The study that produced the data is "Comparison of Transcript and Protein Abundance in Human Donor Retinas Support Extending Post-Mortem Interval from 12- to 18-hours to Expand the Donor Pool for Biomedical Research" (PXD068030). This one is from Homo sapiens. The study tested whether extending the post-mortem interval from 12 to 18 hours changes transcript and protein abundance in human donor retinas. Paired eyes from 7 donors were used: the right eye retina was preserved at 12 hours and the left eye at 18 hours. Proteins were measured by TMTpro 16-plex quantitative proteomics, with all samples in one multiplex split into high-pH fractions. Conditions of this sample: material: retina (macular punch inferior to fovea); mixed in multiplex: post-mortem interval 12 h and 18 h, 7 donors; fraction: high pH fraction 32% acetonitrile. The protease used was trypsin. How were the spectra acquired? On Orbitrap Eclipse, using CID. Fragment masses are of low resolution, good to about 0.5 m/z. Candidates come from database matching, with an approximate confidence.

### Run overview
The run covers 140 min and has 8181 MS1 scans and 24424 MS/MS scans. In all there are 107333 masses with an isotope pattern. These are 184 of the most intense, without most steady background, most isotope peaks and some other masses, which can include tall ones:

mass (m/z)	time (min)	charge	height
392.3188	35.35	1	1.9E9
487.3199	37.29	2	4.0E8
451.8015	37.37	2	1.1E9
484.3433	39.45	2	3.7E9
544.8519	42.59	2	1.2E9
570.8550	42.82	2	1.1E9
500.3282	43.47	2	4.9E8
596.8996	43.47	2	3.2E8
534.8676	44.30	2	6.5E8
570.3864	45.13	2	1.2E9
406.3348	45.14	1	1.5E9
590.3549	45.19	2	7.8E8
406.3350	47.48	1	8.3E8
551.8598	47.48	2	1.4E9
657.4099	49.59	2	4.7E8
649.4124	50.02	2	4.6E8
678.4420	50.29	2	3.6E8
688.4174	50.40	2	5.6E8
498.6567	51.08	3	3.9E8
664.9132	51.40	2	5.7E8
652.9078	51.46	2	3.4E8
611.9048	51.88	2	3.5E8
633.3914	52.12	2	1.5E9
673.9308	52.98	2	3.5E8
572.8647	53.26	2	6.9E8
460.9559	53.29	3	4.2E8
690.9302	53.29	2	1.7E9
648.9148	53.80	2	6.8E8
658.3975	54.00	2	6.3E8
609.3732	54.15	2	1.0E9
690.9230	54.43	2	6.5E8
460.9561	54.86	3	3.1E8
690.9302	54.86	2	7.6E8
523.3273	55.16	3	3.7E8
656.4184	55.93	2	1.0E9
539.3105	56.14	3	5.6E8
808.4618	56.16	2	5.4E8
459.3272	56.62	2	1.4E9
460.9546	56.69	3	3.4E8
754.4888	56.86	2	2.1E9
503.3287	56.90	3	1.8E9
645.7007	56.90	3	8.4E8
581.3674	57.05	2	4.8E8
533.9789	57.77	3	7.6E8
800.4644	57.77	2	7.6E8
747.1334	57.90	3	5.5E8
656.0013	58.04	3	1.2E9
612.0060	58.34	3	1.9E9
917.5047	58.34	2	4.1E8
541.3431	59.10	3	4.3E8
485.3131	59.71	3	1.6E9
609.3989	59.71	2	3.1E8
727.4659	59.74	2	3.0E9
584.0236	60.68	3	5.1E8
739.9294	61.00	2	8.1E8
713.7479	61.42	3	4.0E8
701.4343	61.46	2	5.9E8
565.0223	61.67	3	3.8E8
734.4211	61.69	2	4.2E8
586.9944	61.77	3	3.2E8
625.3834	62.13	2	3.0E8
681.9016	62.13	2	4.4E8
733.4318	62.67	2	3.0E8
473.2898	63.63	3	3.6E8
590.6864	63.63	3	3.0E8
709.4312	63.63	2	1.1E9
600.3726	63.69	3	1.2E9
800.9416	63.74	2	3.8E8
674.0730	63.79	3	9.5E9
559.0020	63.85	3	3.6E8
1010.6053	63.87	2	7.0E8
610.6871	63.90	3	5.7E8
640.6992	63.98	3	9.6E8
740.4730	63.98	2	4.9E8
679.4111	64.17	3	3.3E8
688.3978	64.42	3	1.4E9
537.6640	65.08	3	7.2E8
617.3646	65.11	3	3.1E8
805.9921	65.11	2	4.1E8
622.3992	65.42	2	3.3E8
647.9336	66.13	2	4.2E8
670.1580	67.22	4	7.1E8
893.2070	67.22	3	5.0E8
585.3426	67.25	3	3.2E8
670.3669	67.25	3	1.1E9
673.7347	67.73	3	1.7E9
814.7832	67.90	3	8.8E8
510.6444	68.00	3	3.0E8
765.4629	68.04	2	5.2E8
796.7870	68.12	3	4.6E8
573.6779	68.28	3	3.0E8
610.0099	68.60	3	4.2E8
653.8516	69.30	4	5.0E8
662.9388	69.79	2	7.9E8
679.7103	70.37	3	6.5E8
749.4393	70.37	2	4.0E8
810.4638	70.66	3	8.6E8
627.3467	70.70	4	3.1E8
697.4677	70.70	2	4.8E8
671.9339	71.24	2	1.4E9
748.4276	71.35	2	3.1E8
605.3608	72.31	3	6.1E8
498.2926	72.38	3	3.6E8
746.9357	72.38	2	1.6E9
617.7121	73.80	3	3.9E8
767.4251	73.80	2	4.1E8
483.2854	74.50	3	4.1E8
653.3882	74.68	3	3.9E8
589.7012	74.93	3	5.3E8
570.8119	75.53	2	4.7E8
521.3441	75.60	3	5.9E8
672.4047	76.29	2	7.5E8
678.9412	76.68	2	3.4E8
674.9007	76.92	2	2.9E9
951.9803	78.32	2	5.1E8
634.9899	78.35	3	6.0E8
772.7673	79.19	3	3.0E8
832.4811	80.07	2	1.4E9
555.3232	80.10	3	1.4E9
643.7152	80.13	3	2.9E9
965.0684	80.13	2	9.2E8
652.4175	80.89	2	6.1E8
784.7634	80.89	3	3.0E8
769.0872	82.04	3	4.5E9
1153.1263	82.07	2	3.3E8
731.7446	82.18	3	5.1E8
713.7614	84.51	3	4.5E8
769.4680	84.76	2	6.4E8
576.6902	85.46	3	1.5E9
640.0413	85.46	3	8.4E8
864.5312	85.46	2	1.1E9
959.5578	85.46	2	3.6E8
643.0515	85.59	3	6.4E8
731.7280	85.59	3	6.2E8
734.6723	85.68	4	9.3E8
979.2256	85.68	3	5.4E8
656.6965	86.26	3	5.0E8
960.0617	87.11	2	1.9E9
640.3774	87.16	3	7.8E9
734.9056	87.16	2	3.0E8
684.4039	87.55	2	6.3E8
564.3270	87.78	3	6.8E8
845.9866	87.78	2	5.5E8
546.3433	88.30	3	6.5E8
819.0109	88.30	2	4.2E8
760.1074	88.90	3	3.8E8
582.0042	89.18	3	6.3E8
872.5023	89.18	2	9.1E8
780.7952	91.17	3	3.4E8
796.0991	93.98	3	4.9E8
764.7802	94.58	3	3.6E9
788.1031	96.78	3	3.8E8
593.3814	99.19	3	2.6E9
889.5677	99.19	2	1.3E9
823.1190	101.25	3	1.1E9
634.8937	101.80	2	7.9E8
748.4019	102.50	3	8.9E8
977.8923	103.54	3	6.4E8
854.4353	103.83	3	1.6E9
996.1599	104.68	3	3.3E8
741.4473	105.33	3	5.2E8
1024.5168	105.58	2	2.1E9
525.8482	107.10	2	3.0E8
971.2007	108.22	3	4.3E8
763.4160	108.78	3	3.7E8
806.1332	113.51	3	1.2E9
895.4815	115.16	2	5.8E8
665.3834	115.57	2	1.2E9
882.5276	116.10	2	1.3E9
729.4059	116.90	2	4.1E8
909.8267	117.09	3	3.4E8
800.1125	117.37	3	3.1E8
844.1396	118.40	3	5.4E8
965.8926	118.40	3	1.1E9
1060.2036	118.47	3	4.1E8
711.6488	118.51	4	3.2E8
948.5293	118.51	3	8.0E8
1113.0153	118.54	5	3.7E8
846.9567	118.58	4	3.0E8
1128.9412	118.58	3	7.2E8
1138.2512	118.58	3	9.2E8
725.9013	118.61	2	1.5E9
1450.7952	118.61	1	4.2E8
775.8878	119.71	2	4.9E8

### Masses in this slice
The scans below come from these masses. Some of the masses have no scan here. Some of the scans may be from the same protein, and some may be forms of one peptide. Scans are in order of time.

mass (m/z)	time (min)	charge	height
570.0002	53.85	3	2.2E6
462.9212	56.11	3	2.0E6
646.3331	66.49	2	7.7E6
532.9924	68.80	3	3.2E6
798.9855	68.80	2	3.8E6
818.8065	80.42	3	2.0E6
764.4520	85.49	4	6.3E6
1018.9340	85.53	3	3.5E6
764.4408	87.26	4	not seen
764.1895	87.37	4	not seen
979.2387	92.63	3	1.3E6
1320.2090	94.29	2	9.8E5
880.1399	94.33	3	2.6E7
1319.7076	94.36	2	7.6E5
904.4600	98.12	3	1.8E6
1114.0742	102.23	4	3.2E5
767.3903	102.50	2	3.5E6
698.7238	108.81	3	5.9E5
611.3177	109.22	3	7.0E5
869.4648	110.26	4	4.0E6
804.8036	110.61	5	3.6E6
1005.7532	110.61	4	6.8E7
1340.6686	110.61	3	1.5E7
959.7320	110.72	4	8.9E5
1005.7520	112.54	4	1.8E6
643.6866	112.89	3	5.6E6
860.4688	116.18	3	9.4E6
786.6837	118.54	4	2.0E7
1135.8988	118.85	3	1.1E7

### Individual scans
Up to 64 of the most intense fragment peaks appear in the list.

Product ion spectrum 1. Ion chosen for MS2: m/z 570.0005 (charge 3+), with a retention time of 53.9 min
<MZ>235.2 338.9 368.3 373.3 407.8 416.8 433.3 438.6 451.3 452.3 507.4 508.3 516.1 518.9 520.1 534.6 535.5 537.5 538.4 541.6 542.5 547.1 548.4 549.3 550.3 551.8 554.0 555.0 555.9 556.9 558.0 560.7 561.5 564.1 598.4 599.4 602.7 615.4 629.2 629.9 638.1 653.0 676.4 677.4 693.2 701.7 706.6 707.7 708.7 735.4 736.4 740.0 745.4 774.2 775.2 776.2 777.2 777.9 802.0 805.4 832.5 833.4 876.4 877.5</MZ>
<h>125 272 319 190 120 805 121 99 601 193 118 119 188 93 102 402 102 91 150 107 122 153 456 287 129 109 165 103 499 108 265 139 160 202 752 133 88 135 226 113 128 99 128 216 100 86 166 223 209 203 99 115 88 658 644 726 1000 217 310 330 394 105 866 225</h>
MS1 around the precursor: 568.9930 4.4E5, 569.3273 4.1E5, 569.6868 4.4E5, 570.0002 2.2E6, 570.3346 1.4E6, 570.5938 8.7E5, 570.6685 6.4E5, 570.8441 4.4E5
Peptide: (+304.21)-QMLQAPHFK(+304.21) (confidence 0.99)
Protein: MAGUK p55 subfamily member 4 (MPP4, Q96JB8)
Fragment annotation:
451.3 → y1
598.4 → y2
735.4 → y3
368.3 → y3^2+
832.5 → y4
416.8 → y4^2+
433.3 → b1
677.4 → b3
805.4 → b4
876.4 → b5
555.9 → b7^2+
599.4 → y2 iso1
736.4 → y3 iso1
833.4 → y4 iso1
877.5 → b5 iso1

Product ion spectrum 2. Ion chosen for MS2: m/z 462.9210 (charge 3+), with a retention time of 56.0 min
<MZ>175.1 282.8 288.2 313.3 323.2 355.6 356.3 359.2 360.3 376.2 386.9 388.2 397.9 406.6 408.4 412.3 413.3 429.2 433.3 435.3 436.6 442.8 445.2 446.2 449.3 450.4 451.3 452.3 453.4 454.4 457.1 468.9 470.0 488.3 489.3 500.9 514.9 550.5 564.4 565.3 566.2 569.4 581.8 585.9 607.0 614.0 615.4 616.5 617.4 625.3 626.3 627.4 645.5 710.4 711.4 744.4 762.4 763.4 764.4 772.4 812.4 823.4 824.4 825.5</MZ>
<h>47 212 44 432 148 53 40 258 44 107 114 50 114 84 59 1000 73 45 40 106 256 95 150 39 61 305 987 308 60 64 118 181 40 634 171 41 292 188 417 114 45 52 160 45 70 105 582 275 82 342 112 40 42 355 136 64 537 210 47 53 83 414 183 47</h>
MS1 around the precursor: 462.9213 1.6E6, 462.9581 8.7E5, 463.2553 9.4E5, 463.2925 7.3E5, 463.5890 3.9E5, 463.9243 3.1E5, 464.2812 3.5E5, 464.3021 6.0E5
Peptide: (+304.21)-FYFHEALR (confidence 0.99)
Protein: Telomeric repeat-binding factor 2 (TERF2, Q15554)
Fragment annotation:
175.1 → y1
288.2 → y2
359.2 → y3
488.3 → y4
625.3 → y5
313.3 → y5^2+
772.4 → y6
386.9 → y6^2+
615.4 → b2
762.4 → b3
450.4 → b4^2+
514.9 → b5^2+
550.5 → b6^2+
607.0 → b7^2+
744.4 → b3-H2O
457.1 → parent-H2O^3+
360.3 → y3 iso1
489.3 → y4 iso1
616.5 → b2 iso1
626.3 → y5 iso1
763.4 → b3 iso1

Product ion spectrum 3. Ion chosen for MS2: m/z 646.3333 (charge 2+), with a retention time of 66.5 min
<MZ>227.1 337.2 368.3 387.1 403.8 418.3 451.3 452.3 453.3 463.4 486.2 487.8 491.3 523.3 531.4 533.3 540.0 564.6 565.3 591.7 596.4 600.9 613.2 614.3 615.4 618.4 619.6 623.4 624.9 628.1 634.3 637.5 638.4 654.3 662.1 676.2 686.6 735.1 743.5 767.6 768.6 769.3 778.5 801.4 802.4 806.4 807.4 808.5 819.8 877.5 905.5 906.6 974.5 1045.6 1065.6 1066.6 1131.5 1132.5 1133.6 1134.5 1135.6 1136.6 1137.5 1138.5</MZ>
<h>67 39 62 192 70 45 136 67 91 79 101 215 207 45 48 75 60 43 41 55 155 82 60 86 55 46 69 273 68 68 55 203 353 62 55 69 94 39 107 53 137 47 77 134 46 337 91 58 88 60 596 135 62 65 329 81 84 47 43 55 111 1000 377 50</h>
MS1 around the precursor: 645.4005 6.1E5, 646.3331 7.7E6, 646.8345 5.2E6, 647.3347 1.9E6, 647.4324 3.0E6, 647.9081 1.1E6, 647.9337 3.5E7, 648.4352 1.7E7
Peptide: (+304.21)-WFPAVC(+57.02)AH (confidence 0.99)
Protein: Double-stranded RNA-specific adenosine deaminase (ADAR, P55265)
Fragment annotation:
227.1 → y2
387.1 → y3
486.2 → y4
654.3 → y6
801.4 → y7
491.3 → b1
638.4 → b2
806.4 → b4
905.5 → b5
1065.6 → b6
1136.6 → b7
463.4 → a1
778.5 → a4
877.5 → a5
637.5 → parent-H2O^2+
802.4 → y7 iso1
807.4 → b4 iso1
906.6 → b5 iso1
1066.6 → b6 iso1
1137.5 → b7 iso1

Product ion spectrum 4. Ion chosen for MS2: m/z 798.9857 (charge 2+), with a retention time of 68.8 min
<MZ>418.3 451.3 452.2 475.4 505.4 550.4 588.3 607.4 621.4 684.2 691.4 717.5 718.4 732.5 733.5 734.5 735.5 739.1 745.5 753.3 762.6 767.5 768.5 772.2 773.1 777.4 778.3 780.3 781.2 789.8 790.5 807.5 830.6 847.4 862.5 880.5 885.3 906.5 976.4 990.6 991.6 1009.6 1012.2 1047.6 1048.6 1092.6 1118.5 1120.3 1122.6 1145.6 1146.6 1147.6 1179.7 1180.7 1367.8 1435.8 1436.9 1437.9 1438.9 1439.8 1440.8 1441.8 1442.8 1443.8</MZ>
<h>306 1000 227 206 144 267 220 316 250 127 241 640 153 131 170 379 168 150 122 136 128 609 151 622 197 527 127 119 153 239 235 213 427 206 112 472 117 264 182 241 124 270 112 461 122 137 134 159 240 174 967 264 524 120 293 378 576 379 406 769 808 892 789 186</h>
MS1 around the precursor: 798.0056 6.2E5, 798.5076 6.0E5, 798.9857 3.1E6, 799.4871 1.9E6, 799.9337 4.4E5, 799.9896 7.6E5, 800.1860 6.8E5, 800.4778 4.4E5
Peptide: (+304.21)-ISWVGEAVK(+304.21) (confidence 0.99)
Protein: DNA (cytosine-5)-methyltransferase 1 (DNMT1, P26358)
Fragment annotation:
451.3 → y1
550.4 → y2
621.4 → y3
807.5 → y5
906.5 → y6
1092.6 → y7
1179.7 → y8
418.3 → b1
505.4 → b2
691.4 → b3
847.4 → b5
1047.6 → b7
1146.6 → b8
733.5 → y4-NH3
452.2 → y1 iso1
1048.6 → b7 iso1
1147.6 → b8 iso1
1180.7 → y8 iso1

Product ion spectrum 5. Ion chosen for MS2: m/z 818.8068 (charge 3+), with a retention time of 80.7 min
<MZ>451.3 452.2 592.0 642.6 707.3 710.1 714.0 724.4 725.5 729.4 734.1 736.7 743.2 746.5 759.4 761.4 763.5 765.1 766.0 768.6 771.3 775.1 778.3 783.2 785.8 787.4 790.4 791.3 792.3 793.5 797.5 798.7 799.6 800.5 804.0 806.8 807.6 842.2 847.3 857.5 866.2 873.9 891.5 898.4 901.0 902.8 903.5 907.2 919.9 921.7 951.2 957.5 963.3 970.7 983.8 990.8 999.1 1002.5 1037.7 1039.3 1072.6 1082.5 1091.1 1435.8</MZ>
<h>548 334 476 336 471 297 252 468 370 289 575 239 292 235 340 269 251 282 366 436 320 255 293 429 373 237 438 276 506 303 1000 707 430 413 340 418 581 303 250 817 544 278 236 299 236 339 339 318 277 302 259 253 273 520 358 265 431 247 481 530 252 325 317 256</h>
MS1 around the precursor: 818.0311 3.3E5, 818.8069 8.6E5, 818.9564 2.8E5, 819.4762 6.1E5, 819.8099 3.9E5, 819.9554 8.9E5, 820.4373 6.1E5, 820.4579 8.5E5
Peptide: QYK(+304.21)PVVYSNTIQSLAAIVR (confidence 0.99)
Protein: Guanine nucleotide-binding protein G(o) subunit alpha (GNAO1, P09471)
Fragment annotation:
642.6 → y6
729.4 → y7
857.5 → y8
970.7 → y9
1435.8 → y13
866.2 → y16^2+
724.4 → b3
592.0 → b7^2+
743.2 → b10^2+
907.2 → b13^2+
963.3 → b14^2+
999.1 → b15^2+
1091.1 → b17^2+
1002.5 → b6-NH3
898.4 → b13-H2O^2+ or b13-NH3^2+

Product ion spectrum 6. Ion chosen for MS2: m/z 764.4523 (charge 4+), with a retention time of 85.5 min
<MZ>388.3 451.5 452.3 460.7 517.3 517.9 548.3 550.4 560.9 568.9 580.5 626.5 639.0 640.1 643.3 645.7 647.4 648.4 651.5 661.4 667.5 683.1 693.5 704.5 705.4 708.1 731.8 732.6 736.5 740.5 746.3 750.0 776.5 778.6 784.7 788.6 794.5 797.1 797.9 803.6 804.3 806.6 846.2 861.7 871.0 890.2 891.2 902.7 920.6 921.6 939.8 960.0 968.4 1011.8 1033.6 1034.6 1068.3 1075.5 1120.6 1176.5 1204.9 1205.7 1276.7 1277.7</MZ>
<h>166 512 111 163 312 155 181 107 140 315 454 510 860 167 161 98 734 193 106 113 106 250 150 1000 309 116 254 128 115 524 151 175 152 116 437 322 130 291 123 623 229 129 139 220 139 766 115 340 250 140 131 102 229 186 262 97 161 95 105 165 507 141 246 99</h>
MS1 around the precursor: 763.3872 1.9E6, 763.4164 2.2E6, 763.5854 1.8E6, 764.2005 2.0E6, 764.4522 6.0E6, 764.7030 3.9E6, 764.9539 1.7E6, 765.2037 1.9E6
Peptide: (+304.21)-STLQSVISGVGELDLDK(+304.21)GPVK(+304.21) (confidence 0.99)
Protein: Centrosomal protein of 41 kDa (CEP41, Q9BYV8)
Fragment annotation:
451.5 → y1
550.4 → y2
647.4 → y3
704.5 → y4
626.5 → y6^2+
683.1 → y7^2+
740.5 → y8^2+
797.1 → y9^2+
861.7 → y10^2+
890.2 → y11^2+
939.8 → y12^2+
968.4 → y13^2+
1011.8 → y14^2+
1068.3 → y15^2+
920.6 → b6
1033.6 → b7
1120.6 → b8
1276.7 → b10
639.0 → b10^2+
667.5 → b11^2+
788.6 → b13^2+
846.2 → b14^2+
902.7 → b15^2+
960.0 → b16^2+
1176.5 → b17^2+
1204.9 → b18^2+
452.3 → y1 iso1
648.4 → y3 iso1
705.4 → y4 iso1
921.6 → b6 iso1
1034.6 → b7 iso1
1277.7 → b10 iso1

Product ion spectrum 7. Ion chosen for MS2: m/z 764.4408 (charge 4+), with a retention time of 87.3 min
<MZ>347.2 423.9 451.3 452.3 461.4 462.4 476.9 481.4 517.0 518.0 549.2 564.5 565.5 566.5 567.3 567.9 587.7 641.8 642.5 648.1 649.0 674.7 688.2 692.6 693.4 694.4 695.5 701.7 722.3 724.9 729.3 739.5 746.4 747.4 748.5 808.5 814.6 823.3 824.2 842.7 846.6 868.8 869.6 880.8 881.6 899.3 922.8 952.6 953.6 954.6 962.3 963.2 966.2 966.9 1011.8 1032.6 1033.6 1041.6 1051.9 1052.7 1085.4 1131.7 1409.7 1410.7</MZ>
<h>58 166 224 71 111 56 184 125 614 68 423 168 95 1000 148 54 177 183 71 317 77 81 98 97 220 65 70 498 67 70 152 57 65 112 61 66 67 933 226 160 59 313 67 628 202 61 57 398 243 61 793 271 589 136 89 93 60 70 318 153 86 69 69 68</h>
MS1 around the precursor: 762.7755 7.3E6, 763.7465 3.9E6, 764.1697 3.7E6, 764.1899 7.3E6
Peptide: (+304.21)-VTELVDAVYDPYK(+304.21)PYQLK(+304.21) at M+1 (confidence 0.99)
Protein: Conserved oligomeric Golgi complex subunit 7 (COG7, P83436)
Fragment annotation:
451.3 → y1
564.5 → y2
952.6 → y5
476.9 → y5^2+
823.3 → y8^2+
880.8 → y9^2+
587.7 → y9^3+
962.3 → y10^2+
641.8 → y10^3+
1011.8 → y11^2+
747.4 → b4
846.6 → b5
423.9 → b5^2+
481.4 → b6^2+
1032.6 → b7
517.0 → b7^2+
1131.7 → b8
566.5 → b8^2+
648.1 → b9^2+
1409.7 → b10
1051.9 → b13^2+
692.6 → y3 or y12-H2O^3+
452.3 → y1 iso1
748.5 → b4 iso1
953.6 → y5 iso1
1033.6 → b7 iso1
1410.7 → b10 iso1

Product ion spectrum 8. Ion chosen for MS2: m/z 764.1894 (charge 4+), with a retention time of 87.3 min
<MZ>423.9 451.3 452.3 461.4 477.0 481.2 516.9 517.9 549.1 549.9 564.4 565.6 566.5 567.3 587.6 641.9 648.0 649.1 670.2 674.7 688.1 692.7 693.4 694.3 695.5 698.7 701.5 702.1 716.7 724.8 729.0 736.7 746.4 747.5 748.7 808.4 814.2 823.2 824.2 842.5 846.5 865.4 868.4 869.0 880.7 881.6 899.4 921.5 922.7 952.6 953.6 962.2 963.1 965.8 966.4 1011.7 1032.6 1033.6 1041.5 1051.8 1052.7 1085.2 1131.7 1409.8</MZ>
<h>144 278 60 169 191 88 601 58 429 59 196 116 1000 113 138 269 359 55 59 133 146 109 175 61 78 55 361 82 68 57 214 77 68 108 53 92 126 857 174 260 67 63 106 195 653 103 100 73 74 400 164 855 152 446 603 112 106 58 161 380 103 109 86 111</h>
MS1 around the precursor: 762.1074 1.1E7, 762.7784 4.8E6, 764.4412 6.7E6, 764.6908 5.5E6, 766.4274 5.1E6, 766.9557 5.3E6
Peptide: (+304.21)-VTELVDAVYDPYK(+304.21)PYQLK(+304.21) (confidence 0.99)
Protein: Conserved oligomeric Golgi complex subunit 7 (COG7, P83436)
Fragment annotation:
451.3 → y1
564.4 → y2
952.6 → y5
477.0 → y5^2+
823.2 → y8^2+
880.7 → y9^2+
587.6 → y9^3+
962.2 → y10^2+
641.9 → y10^3+
1011.7 → y11^2+
698.7 → y12^3+
747.5 → b4
846.5 → b5
423.9 → b5^2+
1032.6 → b7
1131.7 → b8
566.5 → b8^2+
648.0 → b9^2+
1409.8 → b10
1051.8 → b13^2+
452.3 → y1 iso1
953.6 → y5 iso1
1033.6 → b7 iso1

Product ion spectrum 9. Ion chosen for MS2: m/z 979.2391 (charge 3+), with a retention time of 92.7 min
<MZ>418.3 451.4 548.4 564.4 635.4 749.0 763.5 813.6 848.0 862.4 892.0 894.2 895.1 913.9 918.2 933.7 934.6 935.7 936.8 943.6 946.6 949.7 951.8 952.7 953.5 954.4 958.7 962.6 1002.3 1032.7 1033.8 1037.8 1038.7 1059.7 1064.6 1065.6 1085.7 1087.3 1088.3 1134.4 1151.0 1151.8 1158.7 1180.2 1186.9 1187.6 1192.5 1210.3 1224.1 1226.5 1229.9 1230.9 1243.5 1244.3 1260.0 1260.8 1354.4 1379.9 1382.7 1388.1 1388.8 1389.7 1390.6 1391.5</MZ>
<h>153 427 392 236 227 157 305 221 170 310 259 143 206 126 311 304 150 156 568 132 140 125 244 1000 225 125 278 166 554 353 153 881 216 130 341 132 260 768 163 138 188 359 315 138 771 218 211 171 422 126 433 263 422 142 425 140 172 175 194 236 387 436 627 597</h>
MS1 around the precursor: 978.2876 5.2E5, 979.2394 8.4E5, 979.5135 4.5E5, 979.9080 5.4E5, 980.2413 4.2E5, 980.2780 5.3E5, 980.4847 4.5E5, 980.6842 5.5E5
Peptide: (+304.21)-IVSMTLDK(+304.21)EYDVAVQAIK(+304.21) (confidence 0.99)
Protein: Cohesin subunit SA-2 (STAG2, Q8N3U4)
Fragment annotation:
451.4 → y1
564.4 → y2
635.4 → y3
763.5 → y4
862.4 → y5
933.7 → y6
1032.7 → y7
936.8 → y11^2+
1210.3 → y16^2+
1260.0 → y17^2+
418.3 → b1
949.7 → b6
1064.6 → b7
749.0 → b8^2+
813.6 → b9^2+
895.1 → b10^2+
952.7 → b11^2+
1002.3 → b12^2+
1037.8 → b13^2+
1087.3 → b14^2+
1151.0 → b15^2+
1186.9 → b16^2+
1243.5 → b17^2+
943.6 → b11-H2O^2+
934.6 → y6 iso1
1033.8 → y7 iso1
1065.6 → b7 iso1

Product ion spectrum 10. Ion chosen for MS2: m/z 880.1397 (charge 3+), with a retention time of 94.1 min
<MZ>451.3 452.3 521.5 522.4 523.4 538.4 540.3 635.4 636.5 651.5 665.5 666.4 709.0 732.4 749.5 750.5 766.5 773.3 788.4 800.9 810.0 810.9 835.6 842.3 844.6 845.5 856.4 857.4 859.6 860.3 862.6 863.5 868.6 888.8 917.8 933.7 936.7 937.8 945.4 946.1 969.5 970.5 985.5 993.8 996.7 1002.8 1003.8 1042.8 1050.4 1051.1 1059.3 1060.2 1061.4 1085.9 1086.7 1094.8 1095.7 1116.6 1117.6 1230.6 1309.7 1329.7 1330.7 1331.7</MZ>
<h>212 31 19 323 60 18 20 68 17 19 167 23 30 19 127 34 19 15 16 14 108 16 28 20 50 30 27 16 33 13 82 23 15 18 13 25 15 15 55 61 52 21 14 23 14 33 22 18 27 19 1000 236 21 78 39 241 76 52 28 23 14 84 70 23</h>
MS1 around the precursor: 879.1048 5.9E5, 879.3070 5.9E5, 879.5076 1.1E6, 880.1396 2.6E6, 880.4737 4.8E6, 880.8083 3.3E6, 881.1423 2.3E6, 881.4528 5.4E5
Peptide: (+304.21)-IC(+57.02)DYLFNVSDSSALNLAK(+304.21) (confidence 0.99)
Protein: Double-stranded RNA-specific adenosine deaminase (ADAR, P55265)
Fragment annotation:
451.3 → y1
522.4 → y2
635.4 → y3
749.5 → y4
862.6 → y5
933.7 → y6
1309.7 → y10
835.6 → y13^2+
856.4 → b4
969.5 → b5
1116.6 → b6
1230.6 → b7
1329.7 → b8
665.5 → b8^2+
709.0 → b9^2+
810.0 → b11^2+
1059.3 → b16^2+
1094.8 → b17^2+
452.3 → y1 iso1
523.4 → y2 iso1
636.5 → y3 iso1
750.5 → y4 iso1
857.4 → b4 iso1
863.5 → y5 iso1
970.5 → b5 iso1
1117.6 → b6 iso1
1330.7 → b8 iso1

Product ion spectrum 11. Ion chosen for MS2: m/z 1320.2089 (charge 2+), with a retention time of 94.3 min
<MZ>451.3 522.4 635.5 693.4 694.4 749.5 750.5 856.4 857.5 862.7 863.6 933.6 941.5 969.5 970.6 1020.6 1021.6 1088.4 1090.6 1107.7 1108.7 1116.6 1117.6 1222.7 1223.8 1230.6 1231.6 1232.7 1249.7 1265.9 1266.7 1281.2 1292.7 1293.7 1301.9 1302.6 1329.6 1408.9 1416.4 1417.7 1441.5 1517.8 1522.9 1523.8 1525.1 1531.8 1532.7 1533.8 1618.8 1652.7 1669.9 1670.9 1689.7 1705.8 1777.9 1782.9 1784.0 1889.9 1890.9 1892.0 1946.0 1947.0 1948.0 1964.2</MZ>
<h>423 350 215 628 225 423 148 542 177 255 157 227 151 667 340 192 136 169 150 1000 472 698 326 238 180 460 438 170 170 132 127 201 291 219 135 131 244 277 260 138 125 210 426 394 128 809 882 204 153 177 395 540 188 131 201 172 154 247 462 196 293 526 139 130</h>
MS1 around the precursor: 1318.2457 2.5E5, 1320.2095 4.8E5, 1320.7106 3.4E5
Peptide: (+304.21)-IC(+57.02)DYLFNVSDSSALNLAK(+304.21) at M+1 (confidence 0.99)
Protein: Double-stranded RNA-specific adenosine deaminase (ADAR, P55265)
Fragment annotation:
451.3 → y1
522.4 → y2
635.5 → y3
749.5 → y4
862.7 → y5
933.6 → y6
1020.6 → y7
1107.7 → y8
1222.7 → y9
1408.9 → y11
1522.9 → y12
1669.9 → y13
1782.9 → y14
1946.0 → y15
693.4 → b3
856.4 → b4
969.5 → b5
1116.6 → b6
1230.6 → b7
1329.6 → b8
1531.8 → b10
1618.8 → b11
1705.8 → b12
1889.9 → b14
1090.6 → y8-NH3
1292.7 → y10-NH3
941.5 → a5
694.4 → b3 iso1
750.5 → y4 iso1
857.5 → b4 iso1
863.6 → y5 iso1
970.6 → b5 iso1
1021.6 → y7 iso1
1108.7 → y8 iso1
1117.6 → b6 iso1
1223.8 → y9 iso1
1231.6 → b7 iso1
1293.7 → y10-NH3 iso1
1523.8 → y12 iso1
1532.7 → b10 iso1
1784.0 → y14 iso1

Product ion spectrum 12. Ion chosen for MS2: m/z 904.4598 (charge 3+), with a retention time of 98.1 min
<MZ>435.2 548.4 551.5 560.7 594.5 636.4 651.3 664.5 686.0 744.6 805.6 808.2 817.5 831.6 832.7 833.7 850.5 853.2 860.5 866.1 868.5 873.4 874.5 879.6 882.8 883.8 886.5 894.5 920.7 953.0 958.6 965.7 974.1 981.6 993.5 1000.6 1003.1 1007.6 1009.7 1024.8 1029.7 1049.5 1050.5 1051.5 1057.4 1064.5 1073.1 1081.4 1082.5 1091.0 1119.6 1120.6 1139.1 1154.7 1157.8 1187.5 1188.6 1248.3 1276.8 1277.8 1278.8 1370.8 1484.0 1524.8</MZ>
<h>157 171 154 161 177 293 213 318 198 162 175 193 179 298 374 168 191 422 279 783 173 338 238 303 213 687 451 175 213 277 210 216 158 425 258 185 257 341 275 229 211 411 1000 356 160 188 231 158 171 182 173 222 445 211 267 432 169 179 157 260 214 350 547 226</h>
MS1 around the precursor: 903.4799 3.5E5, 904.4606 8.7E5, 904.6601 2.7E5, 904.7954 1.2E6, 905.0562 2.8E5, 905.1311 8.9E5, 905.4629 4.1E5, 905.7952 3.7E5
Peptide: (+304.21)-VFLPMDIC(+57.02)MLHGVSQEDFLR (confidence 0.99)
Protein: NADH dehydrogenase (ubiquinone) complex I, assembly factor 6 (NDUFAF6, Q330K2)
Fragment annotation:
435.2 → y3
894.5 → y7
993.5 → y8
1050.5 → y9
1187.5 → y10
594.5 → y10^2+
853.2 → y14^2+
1024.8 → y17^2+
1154.7 → y19^2+
551.5 → b2
664.5 → b3
1007.6 → b6
1120.6 → b7
1524.8 → b10
831.6 → b11^2+
953.0 → b14^2+
1139.1 → b17^2+
636.4 → a3
651.3 → y11^2+ or y16^3+
1081.4 → y18^2+ or b16^2+
1051.5 → y9 iso1
1188.6 → y10 iso1

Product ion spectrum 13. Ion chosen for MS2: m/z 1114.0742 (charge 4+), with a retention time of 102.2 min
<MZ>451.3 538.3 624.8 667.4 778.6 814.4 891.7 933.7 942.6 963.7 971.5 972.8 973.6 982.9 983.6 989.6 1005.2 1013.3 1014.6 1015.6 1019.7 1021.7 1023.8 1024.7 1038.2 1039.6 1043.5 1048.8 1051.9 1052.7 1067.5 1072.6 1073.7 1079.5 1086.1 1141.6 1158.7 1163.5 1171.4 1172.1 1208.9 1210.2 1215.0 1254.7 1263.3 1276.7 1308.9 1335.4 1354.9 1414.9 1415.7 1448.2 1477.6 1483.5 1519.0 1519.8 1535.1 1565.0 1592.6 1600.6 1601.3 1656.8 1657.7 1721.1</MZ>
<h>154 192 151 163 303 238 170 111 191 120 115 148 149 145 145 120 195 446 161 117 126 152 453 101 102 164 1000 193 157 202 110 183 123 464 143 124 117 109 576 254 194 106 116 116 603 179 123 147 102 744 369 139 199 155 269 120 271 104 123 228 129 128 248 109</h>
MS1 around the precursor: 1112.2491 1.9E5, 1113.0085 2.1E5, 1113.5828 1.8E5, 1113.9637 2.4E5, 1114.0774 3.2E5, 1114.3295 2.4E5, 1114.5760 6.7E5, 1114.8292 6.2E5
Peptide: (+304.21)-K(+304.21)SPLTIC(+57.02)FPEYTGPN(+0.98)TYEDAAAYIQAQFESK(+304.21) (confidence 0.75) / none of these (confidence 0.25)
Protein: Guanine nucleotide-binding protein G(o) subunit alpha (GNAO1, P09471), if the peptide is right
Fragment annotation:
451.3 → y1
538.3 → y2
667.4 → y3
814.4 → y4
942.6 → y5
1013.3 → y6
1141.6 → y7
1254.7 → y8
1019.7 → y15^2+
624.8 → b6^2+
778.6 → b8^2+
891.7 → b10^2+
1023.8 → b12^2+
1208.9 → b16^2+
1354.9 → b18^2+
1448.2 → b20^2+
1483.5 → b21^2+
1519.0 → b22^2+
1600.6 → b23^2+
1656.8 → b24^2+
1721.1 → b25^2+

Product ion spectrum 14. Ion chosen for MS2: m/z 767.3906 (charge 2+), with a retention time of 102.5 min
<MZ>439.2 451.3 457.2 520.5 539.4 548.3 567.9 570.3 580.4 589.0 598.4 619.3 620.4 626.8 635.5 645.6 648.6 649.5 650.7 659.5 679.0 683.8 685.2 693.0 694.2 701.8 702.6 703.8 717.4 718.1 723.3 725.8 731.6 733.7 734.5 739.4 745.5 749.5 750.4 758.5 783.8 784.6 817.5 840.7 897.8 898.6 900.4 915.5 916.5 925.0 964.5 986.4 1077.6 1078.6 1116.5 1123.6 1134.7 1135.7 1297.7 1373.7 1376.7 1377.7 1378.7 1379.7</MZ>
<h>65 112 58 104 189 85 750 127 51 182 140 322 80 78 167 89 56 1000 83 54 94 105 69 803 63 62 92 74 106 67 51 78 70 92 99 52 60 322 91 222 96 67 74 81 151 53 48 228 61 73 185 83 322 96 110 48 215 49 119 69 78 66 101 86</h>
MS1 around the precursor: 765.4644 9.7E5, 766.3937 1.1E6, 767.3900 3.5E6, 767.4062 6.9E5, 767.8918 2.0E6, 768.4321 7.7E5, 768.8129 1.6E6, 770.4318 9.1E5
Peptide: (+304.21)-GWAPTFLGYSM (confidence 0.99)
Protein: Solute carrier family 25 member 3 (SLC25A3, Q00325)
Fragment annotation:
457.2 → y4
570.3 → y5
717.4 → y6
915.5 → y8
986.4 → y9
548.3 → b2
619.3 → b3
817.5 → b5
964.5 → b6
1077.6 → b7
1134.7 → b8
1297.7 → b9
439.2 → y4-H2O
520.5 → a2
758.5 → parent-H2O^2+
620.4 → b3 iso1
916.5 → y8 iso1
1078.6 → b7 iso1
1135.7 → b8 iso1

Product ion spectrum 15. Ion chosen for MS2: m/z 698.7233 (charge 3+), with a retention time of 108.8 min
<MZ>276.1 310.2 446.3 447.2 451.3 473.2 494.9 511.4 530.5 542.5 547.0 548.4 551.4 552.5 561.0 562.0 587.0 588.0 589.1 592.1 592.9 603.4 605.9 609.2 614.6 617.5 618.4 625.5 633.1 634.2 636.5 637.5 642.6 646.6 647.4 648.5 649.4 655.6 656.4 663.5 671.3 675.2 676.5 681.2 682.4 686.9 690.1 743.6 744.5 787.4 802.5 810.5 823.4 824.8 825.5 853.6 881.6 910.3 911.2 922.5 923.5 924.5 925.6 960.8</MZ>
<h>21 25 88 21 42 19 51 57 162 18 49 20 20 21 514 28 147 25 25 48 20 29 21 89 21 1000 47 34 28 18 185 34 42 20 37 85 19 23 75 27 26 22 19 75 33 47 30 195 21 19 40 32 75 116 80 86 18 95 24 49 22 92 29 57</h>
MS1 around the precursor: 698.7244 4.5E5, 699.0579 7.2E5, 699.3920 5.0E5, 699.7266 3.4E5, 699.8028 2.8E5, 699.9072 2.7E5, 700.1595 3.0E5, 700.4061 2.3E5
Peptide: (+304.21)-TADPLWALVDVYGLTR (confidence 0.90)
Protein: E3 ubiquitin-protein ligase NEURL1 (NEURL1, O76050)
Fragment annotation:
276.1 → y2
446.3 → y4
609.2 → y5
823.4 → y7
922.5 → y8
802.5 → b5
530.5 → b7^2+
587.0 → b8^2+
636.5 → b9^2+
743.6 → b11^2+
824.8 → b12^2+
853.6 → b13^2+
910.3 → b14^2+
671.3 → b4-H2O
447.2 → y4 iso1
923.5 → y8 iso1

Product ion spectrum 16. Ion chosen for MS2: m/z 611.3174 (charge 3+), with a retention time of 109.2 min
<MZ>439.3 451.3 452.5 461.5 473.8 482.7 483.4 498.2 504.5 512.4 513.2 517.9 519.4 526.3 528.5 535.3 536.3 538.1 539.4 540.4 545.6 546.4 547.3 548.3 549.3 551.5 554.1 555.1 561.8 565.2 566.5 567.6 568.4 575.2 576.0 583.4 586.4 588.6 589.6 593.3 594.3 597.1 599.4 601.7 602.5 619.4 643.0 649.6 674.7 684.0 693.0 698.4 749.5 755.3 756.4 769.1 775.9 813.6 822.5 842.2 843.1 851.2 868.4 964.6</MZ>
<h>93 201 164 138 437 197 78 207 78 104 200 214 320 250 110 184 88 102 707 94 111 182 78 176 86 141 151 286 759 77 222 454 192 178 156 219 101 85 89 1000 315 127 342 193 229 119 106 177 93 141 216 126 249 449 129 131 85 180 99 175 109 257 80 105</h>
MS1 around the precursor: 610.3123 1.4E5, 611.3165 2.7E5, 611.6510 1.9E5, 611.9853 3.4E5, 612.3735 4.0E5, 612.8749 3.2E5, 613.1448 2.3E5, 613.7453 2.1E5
Compared with scan 14, this peptide measures about 298.16 Da heavier. Shared peaks include scan 14's b2, b3 and b6. Moved by the same mass: that scan's y4 to 755.3 (y7 here), y5 to 868.4 (y8 here).
Peptide: (+304.21)-GWAPTFLGYSMQGL (confidence 0.90)
Protein: Solute carrier family 25 member 3 (SLC25A3, Q00325)
Fragment annotation:
535.3 → y5
698.4 → y6
755.3 → y7
868.4 → y8
548.3 → b2
619.4 → b3
964.6 → b6
539.4 → b7^2+
567.6 → b8^2+
649.6 → b9^2+
693.0 → b10^2+
822.5 → b12^2+
851.2 → b13^2+
536.3 → y5 iso1
549.3 → b2 iso1
756.4 → y7 iso1

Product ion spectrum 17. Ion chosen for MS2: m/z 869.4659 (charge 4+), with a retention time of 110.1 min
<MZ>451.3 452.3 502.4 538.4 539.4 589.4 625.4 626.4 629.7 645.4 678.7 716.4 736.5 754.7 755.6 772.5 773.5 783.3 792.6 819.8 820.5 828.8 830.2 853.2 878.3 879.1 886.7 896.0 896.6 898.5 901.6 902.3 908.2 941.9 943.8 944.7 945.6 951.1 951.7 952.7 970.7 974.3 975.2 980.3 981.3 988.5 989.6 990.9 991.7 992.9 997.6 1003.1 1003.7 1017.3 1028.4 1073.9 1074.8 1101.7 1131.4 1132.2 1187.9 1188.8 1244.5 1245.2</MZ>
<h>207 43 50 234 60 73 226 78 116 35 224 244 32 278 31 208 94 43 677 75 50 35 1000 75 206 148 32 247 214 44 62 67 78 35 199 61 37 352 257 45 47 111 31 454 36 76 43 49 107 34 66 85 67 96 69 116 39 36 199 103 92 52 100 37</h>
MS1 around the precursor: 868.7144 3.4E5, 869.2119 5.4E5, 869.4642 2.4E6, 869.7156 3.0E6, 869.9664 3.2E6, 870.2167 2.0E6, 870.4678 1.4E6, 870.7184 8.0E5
Peptide: (+304.21)-EPNPQGESHPPLNLAFLDILSEFSSK(+304.21) (confidence 0.99)
Protein: Cohesin subunit SA-2 (STAG2, Q8N3U4)
Fragment annotation:
451.3 → y1
538.4 → y2
625.4 → y3
772.5 → y4
901.6 → y5
988.5 → y6
1101.7 → y7
645.4 → b3
908.2 → b14^2+
943.8 → b15^2+
1017.3 → b16^2+
1073.9 → b17^2+
1131.4 → b18^2+
1187.9 → b19^2+
1244.5 → b20^2+
452.3 → y1 iso1
539.4 → y2 iso1
626.4 → y3 iso1
773.5 → y4 iso1
989.6 → y6 iso1

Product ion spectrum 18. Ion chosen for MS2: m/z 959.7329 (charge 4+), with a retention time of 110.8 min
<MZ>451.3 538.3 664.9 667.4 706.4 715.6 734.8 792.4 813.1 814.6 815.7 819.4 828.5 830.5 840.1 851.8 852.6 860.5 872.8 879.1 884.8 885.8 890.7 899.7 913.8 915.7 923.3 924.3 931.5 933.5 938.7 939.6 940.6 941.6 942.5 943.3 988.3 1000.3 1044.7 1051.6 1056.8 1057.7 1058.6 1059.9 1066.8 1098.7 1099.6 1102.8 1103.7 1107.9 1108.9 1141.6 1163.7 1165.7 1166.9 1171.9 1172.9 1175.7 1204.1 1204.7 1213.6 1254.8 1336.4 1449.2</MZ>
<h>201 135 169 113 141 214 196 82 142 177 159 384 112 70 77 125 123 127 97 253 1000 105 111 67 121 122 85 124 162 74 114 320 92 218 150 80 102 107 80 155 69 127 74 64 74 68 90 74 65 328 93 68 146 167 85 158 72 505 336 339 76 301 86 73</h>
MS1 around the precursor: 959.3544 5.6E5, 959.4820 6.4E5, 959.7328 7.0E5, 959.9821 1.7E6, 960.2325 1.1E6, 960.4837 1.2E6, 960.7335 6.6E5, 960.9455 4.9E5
Peptide: (+304.21)-LTIC(+57.02)FPEYTGPNTYEDAAAYIQAQFESK(+304.21) (confidence 0.90)
Protein: Guanine nucleotide-binding protein G(o) subunit alpha (GNAO1, P09471)
Fragment annotation:
451.3 → y1
538.3 → y2
667.4 → y3
814.6 → y4
942.5 → y5
1141.6 → y7
1175.7 → y18^2+
1204.1 → y19^2+
1336.4 → y21^2+
1449.2 → y23^2+
792.4 → b4
939.6 → b5
1165.7 → b7
715.6 → b9^2+
1254.8 → y8 or y20^2+
940.6 → b5 iso1
1166.9 → b7 iso1

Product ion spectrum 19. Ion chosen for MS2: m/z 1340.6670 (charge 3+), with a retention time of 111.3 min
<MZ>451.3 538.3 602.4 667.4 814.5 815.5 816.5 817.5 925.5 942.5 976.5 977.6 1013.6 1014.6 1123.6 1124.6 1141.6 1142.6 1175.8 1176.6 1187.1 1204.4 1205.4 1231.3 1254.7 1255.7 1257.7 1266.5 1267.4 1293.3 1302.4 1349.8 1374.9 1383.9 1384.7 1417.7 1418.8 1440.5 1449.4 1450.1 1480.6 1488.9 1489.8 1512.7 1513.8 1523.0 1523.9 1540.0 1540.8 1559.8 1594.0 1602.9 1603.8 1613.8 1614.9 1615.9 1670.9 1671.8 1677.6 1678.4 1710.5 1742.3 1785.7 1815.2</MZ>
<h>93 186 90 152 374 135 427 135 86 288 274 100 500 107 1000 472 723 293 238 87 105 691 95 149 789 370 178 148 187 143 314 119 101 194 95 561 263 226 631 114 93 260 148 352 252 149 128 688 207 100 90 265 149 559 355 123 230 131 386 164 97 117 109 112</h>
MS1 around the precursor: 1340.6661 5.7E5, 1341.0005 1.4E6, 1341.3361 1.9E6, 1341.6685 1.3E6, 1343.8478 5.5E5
Compared with scan 18, the neutral mass is about 184.08 Da heavier. Recurring here: scan 18's y2, y3, y4, y5, y7, y18^2+, y19^2+ and y23^2+. Moved by the same mass: scan 18's b4 to 976.5 (b6 here), b5 to 1123.6 (b7 here), b7 to 1349.8 (b9 here).
Peptide: (+304.21)-SPLTIC(+57.02)FPEYTGPNTYEDAAAYIQAQFESK(+304.21) (confidence 0.99)
Protein: Guanine nucleotide-binding protein G(o) subunit alpha (GNAO1, P09471)
Fragment annotation:
451.3 → y1
538.3 → y2
667.4 → y3
814.5 → y4
942.5 → y5
1013.6 → y6
1141.6 → y7
1254.7 → y8
1417.7 → y9
1488.9 → y10
1559.8 → y11
1175.8 → y18^2+
1204.4 → y19^2+
1449.4 → y23^2+
1523.0 → y24^2+
1602.9 → y25^2+
1815.2 → y29^2+
602.4 → b3
816.5 → b5
976.5 → b6
1123.6 → b7
1349.8 → b9
1512.7 → b10
1613.8 → b11
1670.9 → b12
1231.3 → b19^2+
1266.5 → b20^2+
1302.4 → b21^2+
1383.9 → b22^2+
1540.0 → b25^2+
1677.6 → b27^2+
1742.3 → b28^2+
1785.7 → b29^2+
925.5 → y5-NH3
1257.7 → b20-H2O^2+
1293.3 → b21-H2O^2+
815.5 → y4 iso1
817.5 → b5 iso1
977.6 → b6 iso1
1014.6 → y6 iso1
1124.6 → b7 iso1
1142.6 → y7 iso1
1255.7 → y8 iso1
1418.8 → y9 iso1
1489.8 → y10 iso1
1513.8 → b10 iso1
1614.9 → b11 iso1
1671.8 → b12 iso1

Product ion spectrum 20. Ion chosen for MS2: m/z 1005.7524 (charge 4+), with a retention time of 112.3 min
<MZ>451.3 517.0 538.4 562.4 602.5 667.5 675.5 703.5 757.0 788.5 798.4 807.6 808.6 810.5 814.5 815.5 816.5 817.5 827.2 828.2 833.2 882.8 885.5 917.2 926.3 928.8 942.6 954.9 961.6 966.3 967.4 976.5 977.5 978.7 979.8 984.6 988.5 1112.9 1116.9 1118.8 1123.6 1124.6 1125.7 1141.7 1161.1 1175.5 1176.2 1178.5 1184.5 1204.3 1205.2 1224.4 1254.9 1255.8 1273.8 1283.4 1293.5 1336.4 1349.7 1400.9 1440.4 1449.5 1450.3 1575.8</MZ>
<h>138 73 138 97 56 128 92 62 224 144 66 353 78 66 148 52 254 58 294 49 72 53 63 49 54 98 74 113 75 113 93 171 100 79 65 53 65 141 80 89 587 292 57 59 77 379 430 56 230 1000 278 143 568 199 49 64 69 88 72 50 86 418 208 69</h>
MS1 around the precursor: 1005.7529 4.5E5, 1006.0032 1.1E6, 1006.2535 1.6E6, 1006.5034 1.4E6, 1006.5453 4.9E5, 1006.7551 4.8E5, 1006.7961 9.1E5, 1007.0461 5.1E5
The same neutral mass as scan 19, in a different charge state. The peaks in common include scan 19's y2, y3, y4, y5, y7, y18^2+, y19^2+ and y23^2+.
Peptide: (+304.21)-SPLTIC(+57.02)FPEYTGPNTYEDAAAYIQAQFESK(+304.21) (confidence 0.99)
Protein: Guanine nucleotide-binding protein G(o) subunit alpha (GNAO1, P09471)
Fragment annotation:
451.3 → y1
538.4 → y2
667.5 → y3
814.5 → y4
942.6 → y5
1141.7 → y7
1175.5 → y18^2+
1204.3 → y19^2+
1336.4 → y21^2+
1400.9 → y22^2+
1449.5 → y23^2+
602.5 → b3
703.5 → b4
816.5 → b5
976.5 → b6
1123.6 → b7
1349.7 → b9
757.0 → b10^2+
807.6 → b11^2+
788.5 → a5
562.4 → b7^2+ or y7-H2O^2+
675.5 → a4 or b9^2+
1254.9 → y20^2+ or y8
1440.4 → b23^2+ or y23-H2O^2+
815.5 → y4 iso1
817.5 → b5 iso1
977.5 → b6 iso1

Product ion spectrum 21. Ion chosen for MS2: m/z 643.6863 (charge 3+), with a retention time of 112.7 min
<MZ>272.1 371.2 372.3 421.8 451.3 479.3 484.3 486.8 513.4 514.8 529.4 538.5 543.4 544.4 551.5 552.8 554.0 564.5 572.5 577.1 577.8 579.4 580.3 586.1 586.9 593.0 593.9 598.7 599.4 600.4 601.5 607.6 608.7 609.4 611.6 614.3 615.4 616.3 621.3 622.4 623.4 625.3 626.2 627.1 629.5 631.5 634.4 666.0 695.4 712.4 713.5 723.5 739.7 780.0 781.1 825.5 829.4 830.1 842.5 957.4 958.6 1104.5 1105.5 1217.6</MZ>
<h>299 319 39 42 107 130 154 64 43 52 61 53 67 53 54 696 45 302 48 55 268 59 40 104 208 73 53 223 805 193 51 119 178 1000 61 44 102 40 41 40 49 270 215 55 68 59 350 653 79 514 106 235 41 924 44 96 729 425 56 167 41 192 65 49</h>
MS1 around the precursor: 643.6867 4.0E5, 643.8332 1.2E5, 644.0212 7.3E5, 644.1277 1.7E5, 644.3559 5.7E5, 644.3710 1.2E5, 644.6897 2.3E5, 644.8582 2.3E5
Peptide: (+304.21)-FDQFDFLIDIVPR (confidence 0.99)
Protein: Nuclear transcription factor Y subunit gamma (NFYC, Q13952)
Fragment annotation:
272.1 → y2
371.2 → y3
484.3 → y4
599.4 → y5
712.4 → y6
825.5 → y7
486.8 → y8^2+
695.4 → b3
842.5 → b4
957.4 → b5
479.3 → b5^2+
1104.5 → b6
552.8 → b6^2+
1217.6 → b7
609.4 → b7^2+
666.0 → b8^2+
723.5 → b9^2+
780.0 → b10^2+
829.4 → b11^2+
372.3 → y3 iso1
600.4 → y5 iso1
713.5 → y6 iso1
958.6 → b5 iso1
1105.5 → b6 iso1

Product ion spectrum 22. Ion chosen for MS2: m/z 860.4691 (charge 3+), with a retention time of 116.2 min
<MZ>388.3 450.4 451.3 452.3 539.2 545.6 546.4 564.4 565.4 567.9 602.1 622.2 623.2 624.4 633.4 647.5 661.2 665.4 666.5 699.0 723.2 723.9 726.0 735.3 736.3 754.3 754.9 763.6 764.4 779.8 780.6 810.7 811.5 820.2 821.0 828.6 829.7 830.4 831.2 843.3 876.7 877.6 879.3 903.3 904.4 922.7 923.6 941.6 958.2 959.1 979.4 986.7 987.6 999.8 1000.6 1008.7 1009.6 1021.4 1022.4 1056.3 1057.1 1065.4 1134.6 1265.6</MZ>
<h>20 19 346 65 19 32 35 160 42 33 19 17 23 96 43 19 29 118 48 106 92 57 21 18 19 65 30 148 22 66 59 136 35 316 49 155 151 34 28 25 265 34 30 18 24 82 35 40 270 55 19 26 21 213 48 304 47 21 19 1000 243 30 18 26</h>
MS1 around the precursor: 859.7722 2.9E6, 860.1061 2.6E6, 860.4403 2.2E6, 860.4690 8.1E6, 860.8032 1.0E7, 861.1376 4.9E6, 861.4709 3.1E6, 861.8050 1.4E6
Peptide: (+304.21)-DNPAEYASLMEILYTLK(+304.21) (confidence 0.99)
Protein: Conserved oligomeric Golgi complex subunit 7 (COG7, P83436)
Fragment annotation:
451.3 → y1
564.4 → y2
665.4 → y3
828.6 → y4
941.6 → y5
1265.6 → b9
633.4 → b9^2+
699.0 → b10^2+
763.6 → b11^2+
820.2 → b12^2+
876.7 → b13^2+
958.2 → b14^2+
1008.7 → b15^2+
546.4 → y2-H2O
624.4 → b9-H2O^2+
999.8 → b15-H2O^2+
1056.3 → b16-H2O^2+
452.3 → y1 iso1
565.4 → y2 iso1
666.5 → y3 iso1

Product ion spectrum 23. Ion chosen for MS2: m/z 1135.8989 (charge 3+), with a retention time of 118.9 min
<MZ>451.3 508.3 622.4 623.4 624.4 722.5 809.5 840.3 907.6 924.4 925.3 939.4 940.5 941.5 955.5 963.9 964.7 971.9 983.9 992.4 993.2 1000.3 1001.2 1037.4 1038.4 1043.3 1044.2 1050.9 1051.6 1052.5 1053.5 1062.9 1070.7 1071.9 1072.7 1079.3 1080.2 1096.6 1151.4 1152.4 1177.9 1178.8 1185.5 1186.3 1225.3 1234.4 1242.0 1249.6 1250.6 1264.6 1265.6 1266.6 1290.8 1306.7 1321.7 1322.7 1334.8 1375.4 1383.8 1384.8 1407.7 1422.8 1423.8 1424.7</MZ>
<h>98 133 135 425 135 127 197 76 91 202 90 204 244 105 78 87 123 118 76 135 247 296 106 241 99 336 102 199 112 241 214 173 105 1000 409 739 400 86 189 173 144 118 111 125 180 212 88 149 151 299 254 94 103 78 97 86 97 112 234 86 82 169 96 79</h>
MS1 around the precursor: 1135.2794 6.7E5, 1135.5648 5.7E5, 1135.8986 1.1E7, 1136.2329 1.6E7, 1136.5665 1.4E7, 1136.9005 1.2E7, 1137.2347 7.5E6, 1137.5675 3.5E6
Peptide: (+42.01)-M(+15.99)DEEYDVIVLGTGLTEC(+57.02)ILSGIMSVNGK(+304.21) (confidence 0.80) / (+42.01)-MDEEYDVIVLGTGLTEC(+57.02)ILSGIM(+15.99)SVNGK(+304.21) (confidence 0.10)
Protein: Rab GDP dissociation inhibitor alpha (GDI1, P31150)
Fragment annotation (best match):
451.3 → y1
508.3 → y2
622.4 → y3
939.4 → y6
1052.5 → y7
1422.8 → y11
963.9 → y15^2+
940.5 → b7
955.5 → y15-NH3^2+
1096.6 → b19-H2O^2+
1290.8 → b23-H2O^2+
1383.8 → b25-H2O^2+
992.4 → b17^2+ or y16^2+
941.5 → b7 iso1

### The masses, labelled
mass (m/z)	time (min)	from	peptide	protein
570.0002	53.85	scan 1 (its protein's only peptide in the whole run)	(+304.21)-QMLQAPHFK(+304.21)	MPP4 (rests on one peptide)
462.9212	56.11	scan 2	(+304.21)-FYFHEALR	TERF2
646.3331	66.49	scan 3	(+304.21)-WFPAVC(+57.02)AH	ADAR
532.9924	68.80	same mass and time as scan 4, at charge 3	(+304.21)-ISWVGEAVK(+304.21)	DNMT1
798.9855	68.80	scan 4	(+304.21)-ISWVGEAVK(+304.21)	DNMT1
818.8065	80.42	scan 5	QYK(+304.21)PVVYSNTIQSLAAIVR	GNAO1
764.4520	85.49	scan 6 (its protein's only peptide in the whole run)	(+304.21)-STLQSVISGVGELDLDK(+304.21)GPVK(+304.21)	CEP41 (rests on one peptide)
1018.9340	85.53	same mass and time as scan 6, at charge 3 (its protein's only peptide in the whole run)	(+304.21)-STLQSVISGVGELDLDK(+304.21)GPVK(+304.21)	CEP41 (rests on one peptide)
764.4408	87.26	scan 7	(+304.21)-VTELVDAVYDPYK(+304.21)PYQLK(+304.21) at M+1	COG7
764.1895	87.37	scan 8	(+304.21)-VTELVDAVYDPYK(+304.21)PYQLK(+304.21)	COG7
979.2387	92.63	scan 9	(+304.21)-IVSMTLDK(+304.21)EYDVAVQAIK(+304.21)	STAG2
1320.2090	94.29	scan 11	(+304.21)-IC(+57.02)DYLFNVSDSSALNLAK(+304.21) at M+1	ADAR
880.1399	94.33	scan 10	(+304.21)-IC(+57.02)DYLFNVSDSSALNLAK(+304.21)	ADAR
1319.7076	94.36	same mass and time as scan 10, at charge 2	(+304.21)-IC(+57.02)DYLFNVSDSSALNLAK(+304.21)	ADAR
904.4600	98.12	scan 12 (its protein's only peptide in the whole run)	(+304.21)-VFLPMDIC(+57.02)MLHGVSQEDFLR	NDUFAF6 (rests on one peptide)
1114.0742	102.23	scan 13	(+304.21)-K(+304.21)SPLTIC(+57.02)FPEYTGPN(+0.98)TYEDAAAYIQAQFESK(+304.21) (uncertain)	GNAO1, if the peptide is right
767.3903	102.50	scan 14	(+304.21)-GWAPTFLGYSM	SLC25A3
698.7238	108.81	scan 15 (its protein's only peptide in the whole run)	(+304.21)-TADPLWALVDVYGLTR	NEURL1 (rests on one peptide)
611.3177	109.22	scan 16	(+304.21)-GWAPTFLGYSMQGL	SLC25A3
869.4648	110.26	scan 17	(+304.21)-EPNPQGESHPPLNLAFLDILSEFSSK(+304.21)	STAG2
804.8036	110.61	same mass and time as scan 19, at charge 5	(+304.21)-SPLTIC(+57.02)FPEYTGPNTYEDAAAYIQAQFESK(+304.21)	GNAO1
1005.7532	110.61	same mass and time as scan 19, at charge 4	(+304.21)-SPLTIC(+57.02)FPEYTGPNTYEDAAAYIQAQFESK(+304.21)	GNAO1
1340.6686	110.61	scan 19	(+304.21)-SPLTIC(+57.02)FPEYTGPNTYEDAAAYIQAQFESK(+304.21)	GNAO1
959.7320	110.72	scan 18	(+304.21)-LTIC(+57.02)FPEYTGPNTYEDAAAYIQAQFESK(+304.21)	GNAO1
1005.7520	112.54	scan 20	(+304.21)-SPLTIC(+57.02)FPEYTGPNTYEDAAAYIQAQFESK(+304.21)	GNAO1
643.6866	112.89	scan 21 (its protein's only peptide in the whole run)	(+304.21)-FDQFDFLIDIVPR	NFYC (rests on one peptide)
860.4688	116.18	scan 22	(+304.21)-DNPAEYASLMEILYTLK(+304.21)	COG7
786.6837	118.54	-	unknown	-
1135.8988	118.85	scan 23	(+42.01)-M(+15.99)DEEYDVIVLGTGLTEC(+57.02)ILSGIMSVNGK(+304.21) (site uncertain)	GDI1

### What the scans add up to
- Scans 3, 10 and 11: 2 peptides of Double-stranded RNA-specific adenosine deaminase (ADAR, P55265). These scans cover residues 303-320 and 768-775 of its 1226 residues.
- Scans 5, 18, 19 and 20: 3 peptides of Guanine nucleotide-binding protein G(o) subunit alpha (GNAO1, P09471). These scans cover residues 68-86 and 282-311 of its 354 residues. Scan 13 may belong here too.
- Scans 7, 8 and 22: 2 peptides of Conserved oligomeric Golgi complex subunit 7 (COG7, P83436). These scans cover residues 344-361 and 538-554 of its 770 residues.
- Scans 9 and 17: 2 peptides of Cohesin subunit SA-2 (STAG2, Q8N3U4). These scans cover residues 375-392 and 984-1009 of its 1231 residues.
- Scans 14 and 16: 2 peptides of Solute carrier family 25 member 3 (SLC25A3, Q00325). These scans cover residues 122-135 of its 362 residues.